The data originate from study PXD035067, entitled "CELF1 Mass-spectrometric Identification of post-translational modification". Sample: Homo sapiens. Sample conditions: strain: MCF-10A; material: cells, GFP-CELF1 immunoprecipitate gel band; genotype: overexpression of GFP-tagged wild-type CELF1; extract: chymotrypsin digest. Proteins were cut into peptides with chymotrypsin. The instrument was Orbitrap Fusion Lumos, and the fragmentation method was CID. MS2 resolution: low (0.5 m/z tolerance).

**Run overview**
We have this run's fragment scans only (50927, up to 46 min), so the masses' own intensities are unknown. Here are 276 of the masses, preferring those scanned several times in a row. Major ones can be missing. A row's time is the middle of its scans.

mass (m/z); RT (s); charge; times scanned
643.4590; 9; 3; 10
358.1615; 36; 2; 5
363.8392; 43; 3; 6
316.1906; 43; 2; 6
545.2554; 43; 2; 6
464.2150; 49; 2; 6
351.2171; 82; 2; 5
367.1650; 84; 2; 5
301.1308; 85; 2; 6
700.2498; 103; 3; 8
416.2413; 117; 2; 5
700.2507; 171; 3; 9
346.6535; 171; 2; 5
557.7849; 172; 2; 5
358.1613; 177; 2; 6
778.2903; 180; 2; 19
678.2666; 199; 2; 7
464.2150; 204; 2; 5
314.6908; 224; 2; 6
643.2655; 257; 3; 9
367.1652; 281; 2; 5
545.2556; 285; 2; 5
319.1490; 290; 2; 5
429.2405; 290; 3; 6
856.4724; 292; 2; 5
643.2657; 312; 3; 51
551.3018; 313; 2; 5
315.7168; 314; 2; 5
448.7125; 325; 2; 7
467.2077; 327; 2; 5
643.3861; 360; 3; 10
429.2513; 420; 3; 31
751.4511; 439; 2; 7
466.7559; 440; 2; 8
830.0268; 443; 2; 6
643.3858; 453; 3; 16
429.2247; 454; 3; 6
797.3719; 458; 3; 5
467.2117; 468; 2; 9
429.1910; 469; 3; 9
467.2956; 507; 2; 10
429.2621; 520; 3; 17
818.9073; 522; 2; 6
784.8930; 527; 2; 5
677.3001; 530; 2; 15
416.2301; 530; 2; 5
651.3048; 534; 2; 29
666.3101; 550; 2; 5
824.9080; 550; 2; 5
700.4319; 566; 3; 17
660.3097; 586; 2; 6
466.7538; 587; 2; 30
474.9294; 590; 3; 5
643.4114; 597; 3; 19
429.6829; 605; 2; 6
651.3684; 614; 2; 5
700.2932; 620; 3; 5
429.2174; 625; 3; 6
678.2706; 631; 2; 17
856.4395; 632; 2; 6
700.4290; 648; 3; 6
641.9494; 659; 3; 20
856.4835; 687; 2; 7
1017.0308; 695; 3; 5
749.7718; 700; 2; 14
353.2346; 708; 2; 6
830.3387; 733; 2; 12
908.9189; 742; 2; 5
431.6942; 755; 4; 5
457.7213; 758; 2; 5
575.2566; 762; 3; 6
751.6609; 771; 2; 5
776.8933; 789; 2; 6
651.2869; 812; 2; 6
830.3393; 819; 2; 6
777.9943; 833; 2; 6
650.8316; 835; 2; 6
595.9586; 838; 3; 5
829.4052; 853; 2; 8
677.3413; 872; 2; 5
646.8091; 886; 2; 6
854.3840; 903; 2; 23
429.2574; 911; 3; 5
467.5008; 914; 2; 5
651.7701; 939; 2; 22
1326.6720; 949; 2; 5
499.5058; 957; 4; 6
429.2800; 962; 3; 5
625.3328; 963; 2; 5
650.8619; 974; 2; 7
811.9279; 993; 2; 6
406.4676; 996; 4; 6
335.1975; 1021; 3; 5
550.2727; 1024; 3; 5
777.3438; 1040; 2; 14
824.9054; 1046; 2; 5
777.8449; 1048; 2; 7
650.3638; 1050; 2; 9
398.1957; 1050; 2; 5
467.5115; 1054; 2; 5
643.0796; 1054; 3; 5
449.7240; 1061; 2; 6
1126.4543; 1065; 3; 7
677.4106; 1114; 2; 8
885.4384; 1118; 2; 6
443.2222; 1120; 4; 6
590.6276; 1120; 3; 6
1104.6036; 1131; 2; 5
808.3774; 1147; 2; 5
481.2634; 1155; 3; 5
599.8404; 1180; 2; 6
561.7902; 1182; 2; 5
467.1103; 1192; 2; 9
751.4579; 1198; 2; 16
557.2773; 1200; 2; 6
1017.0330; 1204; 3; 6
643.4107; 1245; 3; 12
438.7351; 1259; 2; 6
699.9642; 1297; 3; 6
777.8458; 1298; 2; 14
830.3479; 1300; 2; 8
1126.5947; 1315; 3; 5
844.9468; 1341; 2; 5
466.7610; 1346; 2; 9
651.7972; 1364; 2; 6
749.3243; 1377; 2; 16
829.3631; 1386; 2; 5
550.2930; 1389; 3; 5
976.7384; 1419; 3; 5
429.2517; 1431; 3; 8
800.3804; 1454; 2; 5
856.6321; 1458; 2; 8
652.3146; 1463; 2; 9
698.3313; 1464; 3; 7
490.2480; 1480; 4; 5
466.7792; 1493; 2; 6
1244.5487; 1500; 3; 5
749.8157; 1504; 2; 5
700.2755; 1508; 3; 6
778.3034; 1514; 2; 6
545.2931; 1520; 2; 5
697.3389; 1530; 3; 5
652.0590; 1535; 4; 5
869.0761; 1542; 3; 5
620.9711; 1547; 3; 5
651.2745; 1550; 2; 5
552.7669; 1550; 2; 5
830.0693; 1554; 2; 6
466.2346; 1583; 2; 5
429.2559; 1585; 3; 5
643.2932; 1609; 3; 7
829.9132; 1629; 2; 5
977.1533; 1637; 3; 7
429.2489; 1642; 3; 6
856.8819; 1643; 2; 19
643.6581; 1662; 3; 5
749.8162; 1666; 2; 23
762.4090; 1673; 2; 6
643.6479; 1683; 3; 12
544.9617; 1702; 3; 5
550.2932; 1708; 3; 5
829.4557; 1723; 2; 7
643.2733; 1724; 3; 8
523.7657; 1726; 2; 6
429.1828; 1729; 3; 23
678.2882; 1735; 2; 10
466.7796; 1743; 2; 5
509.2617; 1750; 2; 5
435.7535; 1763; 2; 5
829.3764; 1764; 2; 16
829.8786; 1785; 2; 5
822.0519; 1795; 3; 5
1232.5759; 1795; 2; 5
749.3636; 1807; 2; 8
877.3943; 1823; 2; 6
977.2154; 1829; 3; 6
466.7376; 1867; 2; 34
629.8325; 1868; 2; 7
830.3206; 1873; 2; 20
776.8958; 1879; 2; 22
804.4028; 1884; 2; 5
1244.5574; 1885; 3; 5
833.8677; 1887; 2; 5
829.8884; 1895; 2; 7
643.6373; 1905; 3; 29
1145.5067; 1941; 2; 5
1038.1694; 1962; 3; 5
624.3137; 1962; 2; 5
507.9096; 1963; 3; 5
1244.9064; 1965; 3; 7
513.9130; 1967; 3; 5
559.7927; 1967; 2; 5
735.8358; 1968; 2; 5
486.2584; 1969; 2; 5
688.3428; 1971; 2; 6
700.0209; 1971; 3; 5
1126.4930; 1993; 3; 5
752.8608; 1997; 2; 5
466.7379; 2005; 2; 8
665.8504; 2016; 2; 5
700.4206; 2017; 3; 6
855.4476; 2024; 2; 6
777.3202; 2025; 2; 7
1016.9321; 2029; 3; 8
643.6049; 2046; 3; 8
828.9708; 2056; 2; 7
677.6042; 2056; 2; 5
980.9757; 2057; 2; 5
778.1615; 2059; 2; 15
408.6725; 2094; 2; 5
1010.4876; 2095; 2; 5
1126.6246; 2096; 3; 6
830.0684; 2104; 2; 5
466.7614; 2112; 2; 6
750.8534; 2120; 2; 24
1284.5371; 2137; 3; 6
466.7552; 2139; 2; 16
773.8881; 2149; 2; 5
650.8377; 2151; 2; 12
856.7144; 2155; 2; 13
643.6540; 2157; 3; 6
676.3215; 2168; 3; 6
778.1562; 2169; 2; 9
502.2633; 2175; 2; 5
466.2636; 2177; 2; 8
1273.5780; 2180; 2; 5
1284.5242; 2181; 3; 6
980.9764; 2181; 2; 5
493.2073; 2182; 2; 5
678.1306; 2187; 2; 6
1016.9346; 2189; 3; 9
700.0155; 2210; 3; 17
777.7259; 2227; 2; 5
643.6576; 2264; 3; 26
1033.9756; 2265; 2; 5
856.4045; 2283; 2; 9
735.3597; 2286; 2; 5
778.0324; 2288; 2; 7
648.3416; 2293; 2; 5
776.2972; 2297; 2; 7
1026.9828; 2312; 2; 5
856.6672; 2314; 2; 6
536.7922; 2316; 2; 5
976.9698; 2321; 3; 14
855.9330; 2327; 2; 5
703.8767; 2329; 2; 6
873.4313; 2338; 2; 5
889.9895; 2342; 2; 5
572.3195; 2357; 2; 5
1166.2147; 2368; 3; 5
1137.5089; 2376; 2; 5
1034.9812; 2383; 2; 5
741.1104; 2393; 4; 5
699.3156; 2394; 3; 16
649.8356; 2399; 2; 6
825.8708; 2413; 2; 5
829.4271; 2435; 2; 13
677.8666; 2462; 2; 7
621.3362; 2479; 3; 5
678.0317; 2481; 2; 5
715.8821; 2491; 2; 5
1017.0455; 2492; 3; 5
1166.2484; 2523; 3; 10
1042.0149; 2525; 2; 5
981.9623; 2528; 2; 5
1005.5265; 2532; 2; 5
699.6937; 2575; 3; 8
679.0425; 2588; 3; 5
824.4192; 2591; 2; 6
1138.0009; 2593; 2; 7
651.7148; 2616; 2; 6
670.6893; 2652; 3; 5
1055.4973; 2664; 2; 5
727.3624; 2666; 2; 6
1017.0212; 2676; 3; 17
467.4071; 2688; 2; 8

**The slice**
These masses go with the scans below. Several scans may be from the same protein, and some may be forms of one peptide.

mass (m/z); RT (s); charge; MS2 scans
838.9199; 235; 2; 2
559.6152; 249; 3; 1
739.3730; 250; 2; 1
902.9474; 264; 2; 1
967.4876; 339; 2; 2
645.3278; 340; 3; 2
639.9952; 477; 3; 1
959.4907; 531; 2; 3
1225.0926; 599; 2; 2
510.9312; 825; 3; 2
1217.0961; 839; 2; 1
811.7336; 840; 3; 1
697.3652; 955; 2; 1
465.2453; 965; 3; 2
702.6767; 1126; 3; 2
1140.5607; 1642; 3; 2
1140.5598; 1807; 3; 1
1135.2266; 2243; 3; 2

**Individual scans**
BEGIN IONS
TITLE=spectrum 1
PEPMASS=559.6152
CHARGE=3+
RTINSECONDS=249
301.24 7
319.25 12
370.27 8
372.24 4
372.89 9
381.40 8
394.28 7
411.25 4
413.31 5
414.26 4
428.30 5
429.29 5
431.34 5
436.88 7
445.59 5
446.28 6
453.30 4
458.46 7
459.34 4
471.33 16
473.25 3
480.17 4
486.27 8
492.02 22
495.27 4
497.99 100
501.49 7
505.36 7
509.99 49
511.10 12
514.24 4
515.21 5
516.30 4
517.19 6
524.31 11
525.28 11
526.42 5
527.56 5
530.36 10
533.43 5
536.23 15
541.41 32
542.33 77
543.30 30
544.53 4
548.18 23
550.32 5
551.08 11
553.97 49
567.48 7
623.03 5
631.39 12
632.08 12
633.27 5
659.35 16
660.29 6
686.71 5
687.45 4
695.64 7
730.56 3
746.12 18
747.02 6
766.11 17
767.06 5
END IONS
Candidate: ADTQKDKEQKRMAQ
Probability: 99%
Protein: CUGBP Elav-like family member 1 (CELF1, Q92879)
Assigned peaks: 381.40 -> y6²⁺, 509.99 -> y8²⁺, 746.12 -> y12²⁺, 497.99 -> y12³⁺, 536.23 -> y13³⁺, 659.35 -> b6, 766.11 -> b13²⁺, 631.39 -> y10²⁺ or a6, 553.97 -> prec-H2O³⁺, 660.29 -> b6 13C

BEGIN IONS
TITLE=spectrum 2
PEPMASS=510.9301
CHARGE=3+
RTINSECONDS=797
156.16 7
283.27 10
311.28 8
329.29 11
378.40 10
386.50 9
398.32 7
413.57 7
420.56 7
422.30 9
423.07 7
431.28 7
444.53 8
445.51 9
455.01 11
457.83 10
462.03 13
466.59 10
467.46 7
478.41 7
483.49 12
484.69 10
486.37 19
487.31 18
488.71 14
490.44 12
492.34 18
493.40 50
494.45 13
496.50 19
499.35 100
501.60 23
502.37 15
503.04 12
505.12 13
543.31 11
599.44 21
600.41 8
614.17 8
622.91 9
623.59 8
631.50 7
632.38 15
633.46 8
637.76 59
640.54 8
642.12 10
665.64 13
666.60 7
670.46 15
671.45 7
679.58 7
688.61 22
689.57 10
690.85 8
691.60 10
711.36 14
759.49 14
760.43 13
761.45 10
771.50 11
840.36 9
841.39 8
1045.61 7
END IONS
Candidate: TTRAMAQTAIKAMH
Probability: 99%
Protein: CUGBP Elav-like family member 1 (CELF1, Q92879)
Assigned peaks: 156.16 -> y1, 486.37 -> y4, 599.44 -> y5, 670.46 -> y6, 771.50 -> y7, 386.50 -> y7²⁺, 632.38 -> b6, 431.28 -> b8²⁺, 1045.61 -> b10, 622.91 -> b12²⁺, 688.61 -> b13²⁺, 543.31 -> b5-H2O, 422.30 -> b8-H2O²⁺, 457.83 -> b9-H2O²⁺, 679.58 -> b13-H2O²⁺, 505.12 -> prec-H2O³⁺, 600.41 -> y5 13C, 633.46 -> b6 13C, 671.45 -> y6 13C

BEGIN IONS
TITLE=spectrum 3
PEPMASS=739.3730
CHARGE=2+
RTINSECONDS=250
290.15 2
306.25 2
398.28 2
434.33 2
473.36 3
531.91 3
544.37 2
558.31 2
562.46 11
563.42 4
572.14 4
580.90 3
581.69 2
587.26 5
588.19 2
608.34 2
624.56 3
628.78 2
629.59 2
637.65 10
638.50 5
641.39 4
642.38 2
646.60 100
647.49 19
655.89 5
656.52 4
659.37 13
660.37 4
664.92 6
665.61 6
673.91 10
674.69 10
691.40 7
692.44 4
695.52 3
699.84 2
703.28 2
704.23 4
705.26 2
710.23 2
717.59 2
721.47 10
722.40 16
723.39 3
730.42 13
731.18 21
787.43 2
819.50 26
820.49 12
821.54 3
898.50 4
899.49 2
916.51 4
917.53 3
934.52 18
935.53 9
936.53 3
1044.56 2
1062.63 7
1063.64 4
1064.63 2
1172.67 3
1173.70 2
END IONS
Candidate: ADTQKDKEQKRM
Probability: 99%
Protein: CUGBP Elav-like family member 1 (CELF1, Q92879)
Assigned peaks: 306.25 -> y2, 434.33 -> y3, 562.46 -> y4, 691.40 -> y5, 819.50 -> y6, 934.52 -> y7, 1062.63 -> y8, 531.91 -> y8²⁺, 646.60 -> y10²⁺, 659.37 -> b6, 787.43 -> b7, 637.65 -> y10-H2O²⁺, 398.28 -> b4-H2O, 641.39 -> b6-H2O, 898.50 -> b8-H2O, 730.42 -> prec-H2O²⁺, 731.18 -> prec-NH3²⁺, 563.42 -> y4 13C, 660.37 -> b6 13C, 692.44 -> y5 13C, 820.49 -> y6 13C, 935.53 -> y7 13C, 1063.64 -> y8 13C

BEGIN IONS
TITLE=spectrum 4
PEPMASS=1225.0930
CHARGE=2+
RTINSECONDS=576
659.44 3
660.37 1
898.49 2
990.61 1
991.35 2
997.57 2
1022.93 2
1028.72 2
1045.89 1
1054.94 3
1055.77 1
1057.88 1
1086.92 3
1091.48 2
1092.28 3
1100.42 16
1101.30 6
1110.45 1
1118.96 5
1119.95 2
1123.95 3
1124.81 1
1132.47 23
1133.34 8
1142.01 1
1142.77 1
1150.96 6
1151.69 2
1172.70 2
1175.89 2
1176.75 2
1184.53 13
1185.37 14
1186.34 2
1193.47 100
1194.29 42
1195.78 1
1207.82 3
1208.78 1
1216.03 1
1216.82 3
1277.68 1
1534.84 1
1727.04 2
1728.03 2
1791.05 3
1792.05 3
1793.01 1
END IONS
Relative to scan 3, this peptide measures about 971.44 Da heavier. Recurring here: that scan's b6. Shifted by that mass, divided by the ion's charge: scan 3's y6 to 1791.05 (y14 here), y10²⁺ to 1132.47 (y18²⁺ here).
Candidate: ADTQKDKEQKRM(ox)AQQLQQQM
Probability: 70%
Also possible: ADTQKDKEQKRMAQQLQQQM(ox) 15%; another sequence or form 15%
The site of the modification is ambiguous.
Protein: CUGBP Elav-like family member 1 (CELF1, Q92879)
Assigned peaks, assuming the first: 1791.05 -> y14, 1132.47 -> y18²⁺, 659.44 -> b6, 1086.92 -> b18²⁺, 1150.96 -> b19²⁺, 660.37 -> b6 13C, 1792.05 -> y14 13C

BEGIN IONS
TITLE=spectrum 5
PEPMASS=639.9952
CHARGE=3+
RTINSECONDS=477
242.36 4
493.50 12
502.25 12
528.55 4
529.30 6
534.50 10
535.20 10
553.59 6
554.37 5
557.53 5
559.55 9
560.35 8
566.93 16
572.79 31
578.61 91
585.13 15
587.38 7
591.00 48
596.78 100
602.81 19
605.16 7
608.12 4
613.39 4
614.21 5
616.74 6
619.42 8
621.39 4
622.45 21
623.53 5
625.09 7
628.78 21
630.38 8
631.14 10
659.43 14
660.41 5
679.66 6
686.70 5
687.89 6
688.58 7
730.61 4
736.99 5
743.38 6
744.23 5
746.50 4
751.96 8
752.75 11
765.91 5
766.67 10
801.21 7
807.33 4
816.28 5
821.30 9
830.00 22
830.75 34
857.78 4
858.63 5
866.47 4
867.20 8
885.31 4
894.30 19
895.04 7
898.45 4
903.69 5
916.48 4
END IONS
Relative to scan 1, this peptide measures about 241.14 Da heavier. Recurring here: scan 1's b6 and b13²⁺. Moved by the same mass, divided by the ion's charge: that scan's y6²⁺ to 502.25 (y8²⁺ here), y8²⁺ to 630.38 (y10²⁺ here), y12²⁺ to 866.47 (y14²⁺ here).
Candidate: ADTQKDKEQKRMAQQL
Probability: 99%
Protein: CUGBP Elav-like family member 1 (CELF1, Q92879)
Assigned peaks: 746.50 -> y6, 502.25 -> y8²⁺, 630.38 -> y10²⁺, 687.89 -> y11²⁺, 751.96 -> y12²⁺, 866.47 -> y14²⁺, 659.43 -> b6, 916.48 -> b8, 765.91 -> b13²⁺, 830.00 -> b14²⁺, 894.30 -> b15²⁺, 596.78 -> b15³⁺, 660.41 -> b6 13C

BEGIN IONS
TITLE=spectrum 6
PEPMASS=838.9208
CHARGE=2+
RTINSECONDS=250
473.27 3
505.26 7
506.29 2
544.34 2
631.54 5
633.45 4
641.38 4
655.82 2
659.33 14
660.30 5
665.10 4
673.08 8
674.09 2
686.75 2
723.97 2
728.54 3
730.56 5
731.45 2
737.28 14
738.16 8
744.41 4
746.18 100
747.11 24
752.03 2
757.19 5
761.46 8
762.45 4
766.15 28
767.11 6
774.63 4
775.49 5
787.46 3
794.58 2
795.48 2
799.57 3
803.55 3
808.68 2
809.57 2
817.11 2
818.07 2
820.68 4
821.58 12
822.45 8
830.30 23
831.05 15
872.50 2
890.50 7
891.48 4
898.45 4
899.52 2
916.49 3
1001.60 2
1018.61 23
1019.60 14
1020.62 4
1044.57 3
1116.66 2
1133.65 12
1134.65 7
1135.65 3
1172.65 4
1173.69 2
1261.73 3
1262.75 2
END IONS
Same neutral mass as scan 1, at another charge and at about the same time. The peaks in common include scan 1's b6, b13²⁺ and y12²⁺.
Candidate: ADTQKDKEQKRMAQ
Probability: 99%
Protein: CUGBP Elav-like family member 1 (CELF1, Q92879)
Assigned peaks: 505.26 -> y4, 633.45 -> y5, 761.46 -> y6, 890.50 -> y7, 1018.61 -> y8, 1133.65 -> y9, 1261.73 -> y10, 746.18 -> y12²⁺, 544.34 -> b5, 659.33 -> b6, 787.46 -> b7, 916.49 -> b8, 1044.57 -> b9, 1172.65 -> b10, 766.15 -> b13²⁺, 744.41 -> y6-NH3, 872.50 -> y7-H2O, 1001.60 -> y8-NH3, 1116.66 -> y9-NH3, 641.38 -> b6-H2O, 898.45 -> b8-H2O, 830.30 -> prec-H2O²⁺, 506.29 -> y4 13C, 660.30 -> b6 13C, 762.45 -> y6 13C, 891.48 -> y7 13C, 1019.60 -> y8 13C, 1134.65 -> y9 13C, 1173.69 -> b10 13C, 1262.75 -> y10 13C

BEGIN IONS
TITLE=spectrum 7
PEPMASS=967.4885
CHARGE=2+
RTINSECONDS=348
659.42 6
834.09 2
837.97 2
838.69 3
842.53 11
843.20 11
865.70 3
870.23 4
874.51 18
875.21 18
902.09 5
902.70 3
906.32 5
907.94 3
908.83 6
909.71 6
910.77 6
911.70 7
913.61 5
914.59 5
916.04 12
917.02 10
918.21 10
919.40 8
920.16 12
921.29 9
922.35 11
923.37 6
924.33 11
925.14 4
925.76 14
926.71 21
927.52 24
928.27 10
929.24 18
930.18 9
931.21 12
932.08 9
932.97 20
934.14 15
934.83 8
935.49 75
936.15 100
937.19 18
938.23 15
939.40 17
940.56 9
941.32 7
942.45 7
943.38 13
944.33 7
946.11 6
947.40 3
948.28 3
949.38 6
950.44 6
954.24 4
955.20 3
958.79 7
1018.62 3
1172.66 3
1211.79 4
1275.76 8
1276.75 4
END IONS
Compared with scan 6, this peptide measures about 257.14 Da heavier. Recurring here: scan 6's b6 and b10. Shifted by that mass, divided by the ion's charge: scan 6's y6 to 1018.62 (y8 here), y8 to 1275.76 (y10 here), y12²⁺ to 874.51 (y14²⁺ here).
Candidate: ADTQKDKEQKRM(ox)AQQL
Probability: 90%
Protein: CUGBP Elav-like family member 1 (CELF1, Q92879)
Assigned peaks: 1018.62 -> y8, 1275.76 -> y10, 874.51 -> y14²⁺, 659.42 -> b6, 1172.66 -> b10, 1276.75 -> y10 13C

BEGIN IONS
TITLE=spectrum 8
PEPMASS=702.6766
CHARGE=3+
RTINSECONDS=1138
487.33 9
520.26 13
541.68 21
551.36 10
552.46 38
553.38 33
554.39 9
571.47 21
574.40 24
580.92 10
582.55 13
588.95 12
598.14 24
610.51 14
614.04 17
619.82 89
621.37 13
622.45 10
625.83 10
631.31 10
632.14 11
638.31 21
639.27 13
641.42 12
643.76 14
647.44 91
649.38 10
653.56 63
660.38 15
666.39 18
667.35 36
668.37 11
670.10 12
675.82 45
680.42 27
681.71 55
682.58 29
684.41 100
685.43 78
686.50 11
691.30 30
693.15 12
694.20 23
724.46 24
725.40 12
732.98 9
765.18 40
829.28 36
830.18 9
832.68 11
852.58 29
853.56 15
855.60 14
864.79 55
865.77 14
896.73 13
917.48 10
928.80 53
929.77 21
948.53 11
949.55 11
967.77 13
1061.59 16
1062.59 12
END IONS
Candidate: none found

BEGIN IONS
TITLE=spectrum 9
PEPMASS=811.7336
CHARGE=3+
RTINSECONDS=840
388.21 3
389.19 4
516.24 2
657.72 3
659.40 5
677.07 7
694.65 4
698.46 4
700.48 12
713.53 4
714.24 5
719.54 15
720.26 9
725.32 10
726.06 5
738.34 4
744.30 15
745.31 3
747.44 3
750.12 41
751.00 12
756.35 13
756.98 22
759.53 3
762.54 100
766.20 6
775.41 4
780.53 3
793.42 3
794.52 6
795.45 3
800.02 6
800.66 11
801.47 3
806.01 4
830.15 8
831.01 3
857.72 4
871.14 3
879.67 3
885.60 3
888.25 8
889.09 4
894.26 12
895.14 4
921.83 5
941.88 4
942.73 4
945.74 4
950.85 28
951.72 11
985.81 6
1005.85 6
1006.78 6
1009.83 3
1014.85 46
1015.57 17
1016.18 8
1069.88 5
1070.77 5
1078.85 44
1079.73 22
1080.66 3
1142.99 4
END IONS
Relative to scan 5, this peptide measures about 515.22 Da heavier. The peaks in common include scan 5's b6, b14²⁺ and b15²⁺. Moved by the same mass, divided by the ion's charge: that scan's y10²⁺ to 888.25 (y14²⁺ here).
Candidate: ADTQKDKEQKRMAQQLQQQM
Probability: 99%
Protein: CUGBP Elav-like family member 1 (CELF1, Q92879)
Assigned peaks: 775.41 -> y6, 888.25 -> y14²⁺, 750.12 -> y18³⁺, 659.40 -> b6, 830.15 -> b14²⁺, 894.26 -> b15²⁺, 950.85 -> b16²⁺, 1014.85 -> b17²⁺, 1078.85 -> b18²⁺, 719.54 -> b18³⁺, 762.54 -> b19³⁺, 389.19 -> y3-NH3, 756.98 -> b13-H2O²⁺

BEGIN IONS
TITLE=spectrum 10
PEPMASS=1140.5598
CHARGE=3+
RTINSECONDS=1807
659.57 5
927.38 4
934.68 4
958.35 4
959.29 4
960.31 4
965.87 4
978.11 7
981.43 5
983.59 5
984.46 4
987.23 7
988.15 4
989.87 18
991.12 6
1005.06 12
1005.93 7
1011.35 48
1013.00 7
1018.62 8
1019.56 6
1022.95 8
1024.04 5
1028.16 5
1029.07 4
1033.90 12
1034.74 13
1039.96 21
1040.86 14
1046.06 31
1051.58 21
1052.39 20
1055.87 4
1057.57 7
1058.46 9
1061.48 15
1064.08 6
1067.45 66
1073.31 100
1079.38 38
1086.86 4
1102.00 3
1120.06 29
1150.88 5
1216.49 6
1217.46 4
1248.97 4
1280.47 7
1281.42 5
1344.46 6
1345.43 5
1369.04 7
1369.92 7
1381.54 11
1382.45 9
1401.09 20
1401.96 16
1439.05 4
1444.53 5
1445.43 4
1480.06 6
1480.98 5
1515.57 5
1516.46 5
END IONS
Candidate: ADTQKDKEQKRM(ox)AQQLQQQMQQISAASVW
Probability: 85%
Also possible: another sequence or form 15%
Protein: CUGBP Elav-like family member 1 (CELF1, Q92879)
Assigned peaks: 1381.54 -> y23²⁺, 1022.95 -> b17²⁺, 1401.09 -> b23²⁺, 1039.96 -> b27³⁺

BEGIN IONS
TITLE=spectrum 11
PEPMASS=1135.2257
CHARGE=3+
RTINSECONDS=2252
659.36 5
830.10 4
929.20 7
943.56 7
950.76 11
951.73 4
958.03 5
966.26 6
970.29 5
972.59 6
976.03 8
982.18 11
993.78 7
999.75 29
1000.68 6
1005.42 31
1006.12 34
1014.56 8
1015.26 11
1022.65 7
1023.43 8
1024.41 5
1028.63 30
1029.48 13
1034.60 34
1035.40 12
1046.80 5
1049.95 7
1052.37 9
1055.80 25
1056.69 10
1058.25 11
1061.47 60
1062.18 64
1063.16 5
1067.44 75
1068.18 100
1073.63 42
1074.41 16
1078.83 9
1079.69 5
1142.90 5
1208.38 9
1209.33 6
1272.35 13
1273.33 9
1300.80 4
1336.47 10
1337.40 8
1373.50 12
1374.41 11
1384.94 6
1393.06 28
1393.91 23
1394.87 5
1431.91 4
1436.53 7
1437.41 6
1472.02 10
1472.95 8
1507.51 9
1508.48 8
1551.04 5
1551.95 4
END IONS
Compared with scan 10, this peptide measures about 16.00 Da lighter. Moved by the same mass, divided by the ion's charge: that scan's b17²⁺ to 1014.56, b23²⁺ to 1393.06, b27³⁺ to 1034.60, y23²⁺ to 1373.50.
Candidate: ADTQKDKEQKRMAQQLQQQMQQISAASVW
Probability: 99%
Protein: CUGBP Elav-like family member 1 (CELF1, Q92879)
Assigned peaks: 1373.50 -> y23²⁺, 1073.63 -> y27³⁺, 659.36 -> b6, 950.76 -> b16²⁺, 1014.56 -> b17²⁺, 1078.83 -> b18²⁺, 1208.38 -> b20²⁺, 1272.35 -> b21²⁺, 1336.47 -> b22²⁺, 1393.06 -> b23²⁺, 1472.02 -> b25²⁺, 1507.51 -> b26²⁺, 1551.04 -> b27²⁺, 1034.60 -> b27³⁺, 1067.44 -> b28³⁺, 1005.42 -> b26³⁺ or b17-H2O²⁺

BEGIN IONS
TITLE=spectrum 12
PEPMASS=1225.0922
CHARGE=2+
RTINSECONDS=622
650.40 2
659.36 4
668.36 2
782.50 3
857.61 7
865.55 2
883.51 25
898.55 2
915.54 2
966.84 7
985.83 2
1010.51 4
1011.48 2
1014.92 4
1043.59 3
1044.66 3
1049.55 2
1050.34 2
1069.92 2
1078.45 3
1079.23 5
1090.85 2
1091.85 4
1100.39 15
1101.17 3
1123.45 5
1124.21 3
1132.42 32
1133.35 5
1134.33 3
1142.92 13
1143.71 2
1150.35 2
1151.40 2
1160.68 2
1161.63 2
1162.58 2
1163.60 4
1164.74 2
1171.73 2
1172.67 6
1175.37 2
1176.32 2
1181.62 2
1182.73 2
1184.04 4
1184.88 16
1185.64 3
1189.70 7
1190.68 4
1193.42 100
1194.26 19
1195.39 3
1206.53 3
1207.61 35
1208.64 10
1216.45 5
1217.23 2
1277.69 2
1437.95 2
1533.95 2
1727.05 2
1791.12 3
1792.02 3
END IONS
Against scan 7, the neutral mass is about 515.21 Da heavier. Shared peaks include scan 7's b6 and b10. Shifted by that mass, divided by the ion's charge: that scan's y14²⁺ to 1132.42 (y18²⁺ here).
Candidate: ADTQKDKEQKRMAQQLQQQM(ox)
Probability: 60%
Also possible: ADTQKDKEQKRM(ox)AQQLQQQM 25%
The site of the modification is ambiguous.
Protein: CUGBP Elav-like family member 1 (CELF1, Q92879)
Assigned peaks, assuming the first: 1277.69 -> y10, 1132.42 -> y18²⁺, 1189.70 -> y19²⁺, 659.36 -> b6, 1172.67 -> b10, 1142.92 -> b19²⁺

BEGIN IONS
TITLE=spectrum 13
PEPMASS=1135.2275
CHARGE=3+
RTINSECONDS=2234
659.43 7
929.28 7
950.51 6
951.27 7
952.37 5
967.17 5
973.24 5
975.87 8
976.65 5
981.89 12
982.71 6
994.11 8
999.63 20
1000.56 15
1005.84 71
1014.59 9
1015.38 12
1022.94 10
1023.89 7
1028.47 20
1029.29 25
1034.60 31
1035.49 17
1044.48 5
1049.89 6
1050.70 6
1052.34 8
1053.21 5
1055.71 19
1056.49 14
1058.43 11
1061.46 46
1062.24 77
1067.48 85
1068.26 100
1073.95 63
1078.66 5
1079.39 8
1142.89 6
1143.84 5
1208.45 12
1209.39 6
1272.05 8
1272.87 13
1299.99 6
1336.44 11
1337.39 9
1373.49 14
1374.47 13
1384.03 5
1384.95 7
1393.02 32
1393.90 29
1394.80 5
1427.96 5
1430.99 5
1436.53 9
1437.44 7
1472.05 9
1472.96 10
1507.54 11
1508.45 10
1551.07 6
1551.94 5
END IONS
Same precursor as scan 11 and at about the same time. Recurring here: that scan's b21²⁺, b22²⁺, b23²⁺, b25²⁺, b26²⁺, b27³⁺, b28³⁺ and y23²⁺.
Candidate: ADTQKDKEQKRMAQQLQQQMQQISAASVW
Probability: 99%
Protein: CUGBP Elav-like family member 1 (CELF1, Q92879)
Assigned peaks: 1373.49 -> y23²⁺, 1430.99 -> y24²⁺, 659.43 -> b6, 1044.48 -> b9, 950.51 -> b16²⁺, 1014.59 -> b17²⁺, 1078.66 -> b18²⁺, 1208.45 -> b20²⁺, 1272.05 -> b21²⁺, 1336.44 -> b22²⁺, 1393.02 -> b23²⁺, 1436.53 -> b24²⁺, 1472.05 -> b25²⁺, 1507.54 -> b26²⁺, 1034.60 -> b27³⁺, 1067.48 -> b28³⁺

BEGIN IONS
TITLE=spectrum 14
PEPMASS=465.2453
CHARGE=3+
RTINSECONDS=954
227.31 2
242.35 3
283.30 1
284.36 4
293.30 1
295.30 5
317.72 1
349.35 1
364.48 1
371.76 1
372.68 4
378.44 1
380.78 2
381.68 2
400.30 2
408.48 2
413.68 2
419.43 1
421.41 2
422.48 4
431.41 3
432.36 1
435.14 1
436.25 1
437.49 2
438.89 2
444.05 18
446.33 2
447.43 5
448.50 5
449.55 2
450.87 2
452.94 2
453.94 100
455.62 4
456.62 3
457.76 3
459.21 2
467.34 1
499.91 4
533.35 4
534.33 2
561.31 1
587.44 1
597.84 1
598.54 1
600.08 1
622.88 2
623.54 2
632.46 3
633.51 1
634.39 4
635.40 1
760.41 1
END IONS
Compared with scan 2, the neutral mass is about 137.05 Da lighter. The peaks in common include scan 2's b6, b8²⁺ and b12²⁺. Moved by the same mass: that scan's y6 to 533.35 (y5 here), y7 to 634.39 (y6 here).
Candidate: TTRAMAQTAIKAM
Probability: 90%
Protein: CUGBP Elav-like family member 1 (CELF1, Q92879)
Assigned peaks: 533.35 -> y5, 634.39 -> y6, 632.46 -> b6, 380.78 -> b7²⁺, 431.41 -> b8²⁺, 622.88 -> b12²⁺, 444.05 -> y4-H2O, 534.33 -> y5 13C, 633.51 -> b6 13C, 635.40 -> y6 13C

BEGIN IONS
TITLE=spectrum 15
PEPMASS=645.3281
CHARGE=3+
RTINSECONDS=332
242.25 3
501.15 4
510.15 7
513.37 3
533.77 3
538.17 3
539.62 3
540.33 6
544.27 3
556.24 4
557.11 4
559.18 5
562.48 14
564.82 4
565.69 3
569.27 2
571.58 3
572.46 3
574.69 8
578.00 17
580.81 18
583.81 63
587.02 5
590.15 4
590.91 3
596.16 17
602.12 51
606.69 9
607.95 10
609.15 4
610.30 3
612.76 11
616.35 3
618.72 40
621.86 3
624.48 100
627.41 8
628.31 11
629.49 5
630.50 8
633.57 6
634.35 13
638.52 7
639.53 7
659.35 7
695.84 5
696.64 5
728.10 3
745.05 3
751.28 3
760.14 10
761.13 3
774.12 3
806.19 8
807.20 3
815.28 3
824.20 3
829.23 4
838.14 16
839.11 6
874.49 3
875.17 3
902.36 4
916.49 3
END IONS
Relative to scan 5, this peptide measures about 16.00 Da heavier. Shared peaks include that scan's b6 and b8. Shifted by that mass, divided by the ion's charge: that scan's b14²⁺ to 838.14, b15³⁺ to 602.12, y10²⁺ to 638.52, y12²⁺ to 760.14, y14²⁺ to 874.49.
Candidate: ADTQKDKEQKRM(ox)AQQL
Probability: 99%
Protein: CUGBP Elav-like family member 1 (CELF1, Q92879)
Assigned peaks: 638.52 -> y10²⁺, 760.14 -> y12²⁺, 874.49 -> y14²⁺, 583.81 -> y14³⁺, 544.27 -> b5, 659.35 -> b6, 916.49 -> b8, 838.14 -> b14²⁺, 602.12 -> b15³⁺

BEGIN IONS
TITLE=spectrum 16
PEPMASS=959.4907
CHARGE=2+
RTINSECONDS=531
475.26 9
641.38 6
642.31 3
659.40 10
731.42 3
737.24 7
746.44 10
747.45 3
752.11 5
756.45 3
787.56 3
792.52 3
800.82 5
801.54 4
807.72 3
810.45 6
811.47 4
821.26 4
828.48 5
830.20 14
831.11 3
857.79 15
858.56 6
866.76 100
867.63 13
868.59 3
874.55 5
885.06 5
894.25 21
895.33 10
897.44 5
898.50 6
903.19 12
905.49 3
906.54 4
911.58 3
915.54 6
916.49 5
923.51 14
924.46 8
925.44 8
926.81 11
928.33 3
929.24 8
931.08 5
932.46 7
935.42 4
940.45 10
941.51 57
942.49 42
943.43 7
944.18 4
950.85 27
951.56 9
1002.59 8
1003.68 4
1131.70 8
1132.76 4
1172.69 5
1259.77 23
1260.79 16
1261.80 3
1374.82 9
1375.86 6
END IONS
Same neutral mass as scan 5, at another charge. The peaks in common include that scan's b6, b8, b14²⁺, b15²⁺, y6, y12²⁺ and y14²⁺.
Candidate: ADTQKDKEQKRMAQQL
Probability: 99%
Protein: CUGBP Elav-like family member 1 (CELF1, Q92879)
Assigned peaks: 746.44 -> y6, 874.55 -> y7, 1002.59 -> y8, 1131.70 -> y9, 1259.77 -> y10, 1374.82 -> y11, 752.11 -> y12²⁺, 866.76 -> y14²⁺, 659.40 -> b6, 787.56 -> b7, 916.49 -> b8, 1172.69 -> b10, 830.20 -> b14²⁺, 894.25 -> b15²⁺, 641.38 -> b6-H2O, 898.50 -> b8-H2O, 950.85 -> prec-H2O²⁺, 747.45 -> y6 13C, 1003.68 -> y8 13C, 1132.76 -> y9 13C, 1260.79 -> y10 13C, 1375.86 -> y11 13C

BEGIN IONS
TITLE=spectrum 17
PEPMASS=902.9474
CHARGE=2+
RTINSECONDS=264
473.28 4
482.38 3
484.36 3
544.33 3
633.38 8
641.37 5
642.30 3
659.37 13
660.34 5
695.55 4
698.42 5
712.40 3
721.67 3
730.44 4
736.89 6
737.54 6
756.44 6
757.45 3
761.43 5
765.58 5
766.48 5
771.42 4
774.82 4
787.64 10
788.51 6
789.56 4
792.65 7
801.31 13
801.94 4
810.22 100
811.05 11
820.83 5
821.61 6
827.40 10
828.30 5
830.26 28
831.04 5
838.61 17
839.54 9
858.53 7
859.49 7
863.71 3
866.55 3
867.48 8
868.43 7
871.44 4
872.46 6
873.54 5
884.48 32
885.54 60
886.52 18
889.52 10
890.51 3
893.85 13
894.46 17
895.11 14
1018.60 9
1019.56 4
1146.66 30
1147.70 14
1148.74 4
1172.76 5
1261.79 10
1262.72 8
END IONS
Compared with scan 5, this peptide measures about 113.08 Da lighter. The peaks in common include scan 5's b6 and b14²⁺. Moved by the same mass, divided by the ion's charge: scan 5's y6 to 633.38 (y5 here), y14²⁺ to 810.22 (y13²⁺ here).
Candidate: ADTQKDKEQKRMAQQ
Probability: 99%
Protein: CUGBP Elav-like family member 1 (CELF1, Q92879)
Assigned peaks: 633.38 -> y5, 761.43 -> y6, 889.52 -> y7, 1018.60 -> y8, 1146.66 -> y9, 1261.79 -> y10, 810.22 -> y13²⁺, 867.48 -> y14²⁺, 544.33 -> b5, 659.37 -> b6, 1172.76 -> b10, 830.26 -> b14²⁺, 872.46 -> y7-NH3, 641.37 -> b6-H2O, 893.85 -> prec-H2O²⁺, 660.34 -> b6 13C, 890.51 -> y7 13C, 1019.56 -> y8 13C, 1147.70 -> y9 13C, 1262.72 -> y10 13C

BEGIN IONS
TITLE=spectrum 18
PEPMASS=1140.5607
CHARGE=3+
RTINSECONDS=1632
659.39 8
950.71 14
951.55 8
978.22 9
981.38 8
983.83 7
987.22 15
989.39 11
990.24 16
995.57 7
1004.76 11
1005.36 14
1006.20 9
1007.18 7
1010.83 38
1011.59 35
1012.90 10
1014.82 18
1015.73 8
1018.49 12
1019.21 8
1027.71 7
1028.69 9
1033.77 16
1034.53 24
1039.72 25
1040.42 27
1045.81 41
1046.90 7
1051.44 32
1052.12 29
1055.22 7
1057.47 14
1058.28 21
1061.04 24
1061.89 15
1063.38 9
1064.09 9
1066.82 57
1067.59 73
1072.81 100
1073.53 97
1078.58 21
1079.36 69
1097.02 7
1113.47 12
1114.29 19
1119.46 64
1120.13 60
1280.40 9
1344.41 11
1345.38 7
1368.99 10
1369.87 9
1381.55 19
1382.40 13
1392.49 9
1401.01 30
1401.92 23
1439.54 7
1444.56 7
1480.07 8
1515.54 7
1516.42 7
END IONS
The same precursor as scan 10, but 3 min earlier. A modification may sit on another residue here, which would move the fragments between the two sites. The peaks in common include scan 10's b23²⁺, b27³⁺ and y23²⁺.
Candidate: ADTQKDKEQKRMAQQLQQQM(ox)QQISAASVW
Probability: 90%
Protein: CUGBP Elav-like family member 1 (CELF1, Q92879)
Assigned peaks: 989.39 -> y9, 1381.55 -> y23²⁺, 659.39 -> b6, 950.71 -> b16²⁺, 1014.82 -> b17²⁺, 1280.40 -> b21²⁺, 1344.41 -> b22²⁺, 1401.01 -> b23²⁺, 1444.56 -> b24²⁺, 1480.07 -> b25²⁺, 1515.54 -> b26²⁺, 1010.83 -> b26³⁺, 1039.72 -> b27³⁺, 1072.81 -> b28³⁺, 1078.58 -> b18²⁺ or y27³⁺

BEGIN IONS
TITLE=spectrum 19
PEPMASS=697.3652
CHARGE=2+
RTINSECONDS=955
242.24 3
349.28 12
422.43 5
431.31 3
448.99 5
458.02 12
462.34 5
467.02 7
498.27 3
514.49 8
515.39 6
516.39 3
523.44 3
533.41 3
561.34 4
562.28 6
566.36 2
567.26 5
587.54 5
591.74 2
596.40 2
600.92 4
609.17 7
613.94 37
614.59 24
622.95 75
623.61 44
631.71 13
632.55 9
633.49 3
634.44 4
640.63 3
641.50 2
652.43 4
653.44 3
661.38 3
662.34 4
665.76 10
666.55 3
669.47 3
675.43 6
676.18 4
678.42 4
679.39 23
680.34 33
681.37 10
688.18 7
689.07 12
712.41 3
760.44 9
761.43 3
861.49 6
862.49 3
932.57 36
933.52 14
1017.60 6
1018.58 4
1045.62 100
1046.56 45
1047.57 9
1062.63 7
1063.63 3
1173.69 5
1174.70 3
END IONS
Relative to scan 2, this peptide measures about 137.05 Da lighter. The peaks in common include scan 2's b10 and b12²⁺. Shifted by that mass: that scan's y4 to 349.28 (y3 here), y5 to 462.34 (y4 here), y7 to 634.44 (y6 here).
Candidate: TTRAMAQTAIKAM
Probability: 99%
Protein: CUGBP Elav-like family member 1 (CELF1, Q92879)
Assigned peaks: 349.28 -> y3, 462.34 -> y4, 634.44 -> y6, 596.40 -> y11²⁺, 561.34 -> b5, 760.44 -> b7, 861.49 -> b8, 932.57 -> b9, 1045.62 -> b10, 622.95 -> b12²⁺, 458.02 -> b9-H2O²⁺, 761.43 -> b7 13C, 862.49 -> b8 13C, 933.52 -> b9 13C, 1046.56 -> b10 13C

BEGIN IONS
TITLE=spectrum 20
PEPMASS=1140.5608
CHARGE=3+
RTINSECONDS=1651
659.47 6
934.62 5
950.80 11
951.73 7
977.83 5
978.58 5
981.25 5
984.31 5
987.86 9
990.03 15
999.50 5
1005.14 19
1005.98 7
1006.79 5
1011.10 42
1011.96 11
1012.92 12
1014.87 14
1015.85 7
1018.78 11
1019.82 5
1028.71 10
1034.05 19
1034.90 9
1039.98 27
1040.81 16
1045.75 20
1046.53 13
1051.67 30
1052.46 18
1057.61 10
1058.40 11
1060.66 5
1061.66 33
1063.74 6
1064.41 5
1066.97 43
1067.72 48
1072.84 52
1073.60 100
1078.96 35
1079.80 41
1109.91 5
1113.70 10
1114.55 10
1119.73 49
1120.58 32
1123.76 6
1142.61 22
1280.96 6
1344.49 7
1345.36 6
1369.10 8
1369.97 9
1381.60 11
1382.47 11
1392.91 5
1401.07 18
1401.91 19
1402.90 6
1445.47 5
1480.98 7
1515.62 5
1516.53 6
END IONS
The same precursor as scan 18 and at about the same time. Recurring here: that scan's b6, b16²⁺, b17²⁺, b22²⁺, b23²⁺, b28³⁺ and y23²⁺.
Candidate: ADTQKDKEQKRMAQQLQQQM(ox)QQISAASVW
Probability: 85%
Also possible: another sequence or form 15%
Protein: CUGBP Elav-like family member 1 (CELF1, Q92879)
Assigned peaks: 1381.60 -> y23²⁺, 659.47 -> b6, 950.80 -> b16²⁺, 1014.87 -> b17²⁺, 1142.61 -> b19²⁺, 1344.49 -> b22²⁺, 1401.07 -> b23²⁺, 1072.84 -> b28³⁺, 1078.96 -> b18²⁺ or y27³⁺

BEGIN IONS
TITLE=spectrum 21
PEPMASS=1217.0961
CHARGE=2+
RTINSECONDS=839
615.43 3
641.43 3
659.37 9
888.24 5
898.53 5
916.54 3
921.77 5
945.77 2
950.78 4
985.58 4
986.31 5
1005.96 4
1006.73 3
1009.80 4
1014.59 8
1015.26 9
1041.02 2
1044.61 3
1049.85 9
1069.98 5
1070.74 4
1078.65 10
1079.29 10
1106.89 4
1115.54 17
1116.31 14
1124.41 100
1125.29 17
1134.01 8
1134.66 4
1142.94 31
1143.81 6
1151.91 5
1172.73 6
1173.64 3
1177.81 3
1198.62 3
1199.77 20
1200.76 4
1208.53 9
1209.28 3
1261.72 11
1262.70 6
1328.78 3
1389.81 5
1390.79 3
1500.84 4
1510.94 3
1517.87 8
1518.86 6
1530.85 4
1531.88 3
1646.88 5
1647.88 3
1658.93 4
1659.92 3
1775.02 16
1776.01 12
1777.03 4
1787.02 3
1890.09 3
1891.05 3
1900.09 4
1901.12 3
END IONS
Same neutral mass as scan 9, at another charge and at about the same time. Recurring here: that scan's b6, b17²⁺, b18²⁺ and y14²⁺.
Candidate: ADTQKDKEQKRMAQQLQQQM
Probability: 99%
Protein: CUGBP Elav-like family member 1 (CELF1, Q92879)
Assigned peaks: 1261.72 -> y10, 1389.81 -> y11, 1517.87 -> y12, 1646.88 -> y13, 1775.02 -> y14, 888.24 -> y14²⁺, 1890.09 -> y15, 1009.80 -> y16²⁺, 1124.41 -> y18²⁺, 659.37 -> b6, 916.54 -> b8, 1044.61 -> b9, 1172.73 -> b10, 1328.78 -> b11, 1530.85 -> b13, 1658.93 -> b14, 1787.02 -> b15, 1900.09 -> b16, 1014.59 -> b17²⁺, 1078.65 -> b18²⁺, 1142.94 -> b19²⁺, 1500.84 -> y12-NH3, 641.43 -> b6-H2O, 898.53 -> b8-H2O, 1173.64 -> b10 13C, 1262.70 -> y10 13C, 1390.79 -> y11 13C, 1518.86 -> y12 13C, 1531.88 -> b13 13C, 1647.88 -> y13 13C, 1659.92 -> b14 13C, 1776.01 -> y14 13C, 1891.05 -> y15 13C, 1901.12 -> b16 13C

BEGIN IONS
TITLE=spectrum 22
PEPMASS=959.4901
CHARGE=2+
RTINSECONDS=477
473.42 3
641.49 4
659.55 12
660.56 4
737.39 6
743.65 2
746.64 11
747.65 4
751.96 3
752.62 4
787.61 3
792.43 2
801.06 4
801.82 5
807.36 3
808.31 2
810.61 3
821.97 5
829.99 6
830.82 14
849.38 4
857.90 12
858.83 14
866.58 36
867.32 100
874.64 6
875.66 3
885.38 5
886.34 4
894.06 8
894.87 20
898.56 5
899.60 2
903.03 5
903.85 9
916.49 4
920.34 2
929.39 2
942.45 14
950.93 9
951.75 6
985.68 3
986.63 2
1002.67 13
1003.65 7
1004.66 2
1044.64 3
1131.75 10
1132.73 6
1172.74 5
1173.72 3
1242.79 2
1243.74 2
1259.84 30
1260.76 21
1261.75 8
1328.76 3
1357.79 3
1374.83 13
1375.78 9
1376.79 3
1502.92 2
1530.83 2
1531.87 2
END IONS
Same precursor as scan 16. Recurring here: that scan's b15²⁺, y6, y7, y8, y9, y10, y11 and y14²⁺.
Candidate: ADTQKDKEQKRMAQQL
Probability: 99%
Protein: CUGBP Elav-like family member 1 (CELF1, Q92879)
Assigned peaks: 746.64 -> y6, 874.64 -> y7, 1002.67 -> y8, 1131.75 -> y9, 1259.84 -> y10, 1374.83 -> y11, 866.58 -> y14²⁺, 659.55 -> b6, 787.61 -> b7, 916.49 -> b8, 1044.64 -> b9, 1172.74 -> b10, 1328.76 -> b11, 1530.83 -> b13, 894.06 -> b15²⁺, 985.68 -> y8-NH3, 1242.79 -> y10-NH3, 1357.79 -> y11-NH3, 641.49 -> b6-H2O, 898.56 -> b8-H2O, 950.93 -> prec-H2O²⁺, 660.56 -> b6 13C, 747.65 -> y6 13C, 875.66 -> y7 13C, 1003.65 -> y8 13C, 1132.73 -> y9 13C, 1173.72 -> b10 13C, 1260.76 -> y10 13C, 1375.78 -> y11 13C, 1531.87 -> b13 13C

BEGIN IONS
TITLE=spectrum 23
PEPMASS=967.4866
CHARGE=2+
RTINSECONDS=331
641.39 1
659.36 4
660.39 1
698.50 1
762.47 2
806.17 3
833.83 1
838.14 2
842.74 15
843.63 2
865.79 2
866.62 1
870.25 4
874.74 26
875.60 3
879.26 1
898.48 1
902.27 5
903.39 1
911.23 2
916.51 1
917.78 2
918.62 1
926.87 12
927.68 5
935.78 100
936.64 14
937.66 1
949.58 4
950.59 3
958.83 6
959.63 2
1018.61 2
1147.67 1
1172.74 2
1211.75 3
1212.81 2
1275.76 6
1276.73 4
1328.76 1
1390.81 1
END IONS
The same precursor as scan 7 and at about the same time. Shared peaks include scan 7's b6, y10 and y14²⁺.
Candidate: ADTQKDKEQKRM(ox)AQQL
Probability: 99%
Protein: CUGBP Elav-like family member 1 (CELF1, Q92879)
Assigned peaks: 1275.76 -> y10, 874.74 -> y14²⁺, 659.36 -> b6, 838.14 -> b14²⁺, 660.39 -> b6 13C, 1276.73 -> y10 13C

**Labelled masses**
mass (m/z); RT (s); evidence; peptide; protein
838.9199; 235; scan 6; ADTQKDKEQKRMAQ; CELF1
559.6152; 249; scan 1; ADTQKDKEQKRMAQ; CELF1
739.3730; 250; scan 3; ADTQKDKEQKRM; CELF1
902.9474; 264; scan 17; ADTQKDKEQKRMAQQ; CELF1
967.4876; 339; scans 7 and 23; ADTQKDKEQKRM(ox)AQQL; CELF1
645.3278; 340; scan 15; ADTQKDKEQKRM(ox)AQQL; CELF1
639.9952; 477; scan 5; ADTQKDKEQKRMAQQL; CELF1
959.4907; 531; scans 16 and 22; ADTQKDKEQKRMAQQL; CELF1
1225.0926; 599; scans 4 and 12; ADTQKDKEQKRM(ox)AQQLQQQM (site uncertain); CELF1
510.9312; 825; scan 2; TTRAMAQTAIKAMH; CELF1
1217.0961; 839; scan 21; ADTQKDKEQKRMAQQLQQQM; CELF1
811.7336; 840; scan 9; ADTQKDKEQKRMAQQLQQQM; CELF1
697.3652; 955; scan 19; TTRAMAQTAIKAM; CELF1
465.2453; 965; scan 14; TTRAMAQTAIKAM; CELF1
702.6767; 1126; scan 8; unknown; -
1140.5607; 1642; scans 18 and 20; ADTQKDKEQKRMAQQLQQQM(ox)QQISAASVW; CELF1
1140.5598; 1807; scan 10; ADTQKDKEQKRM(ox)AQQLQQQMQQISAASVW; CELF1
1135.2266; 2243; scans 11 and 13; ADTQKDKEQKRMAQQLQQQMQQISAASVW; CELF1

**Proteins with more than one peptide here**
- Scans 1, 2, 3, 4, 5, 6, 7, 9, 10, 11, 12, 13, 14, 15, 16, 17, 18, 19, 20, 21, 22 and 23: 8 peptides of CUGBP Elav-like family member 1 (CELF1, Q92879). These scans cover residues 156-169 and 186-214 of its 486 residues.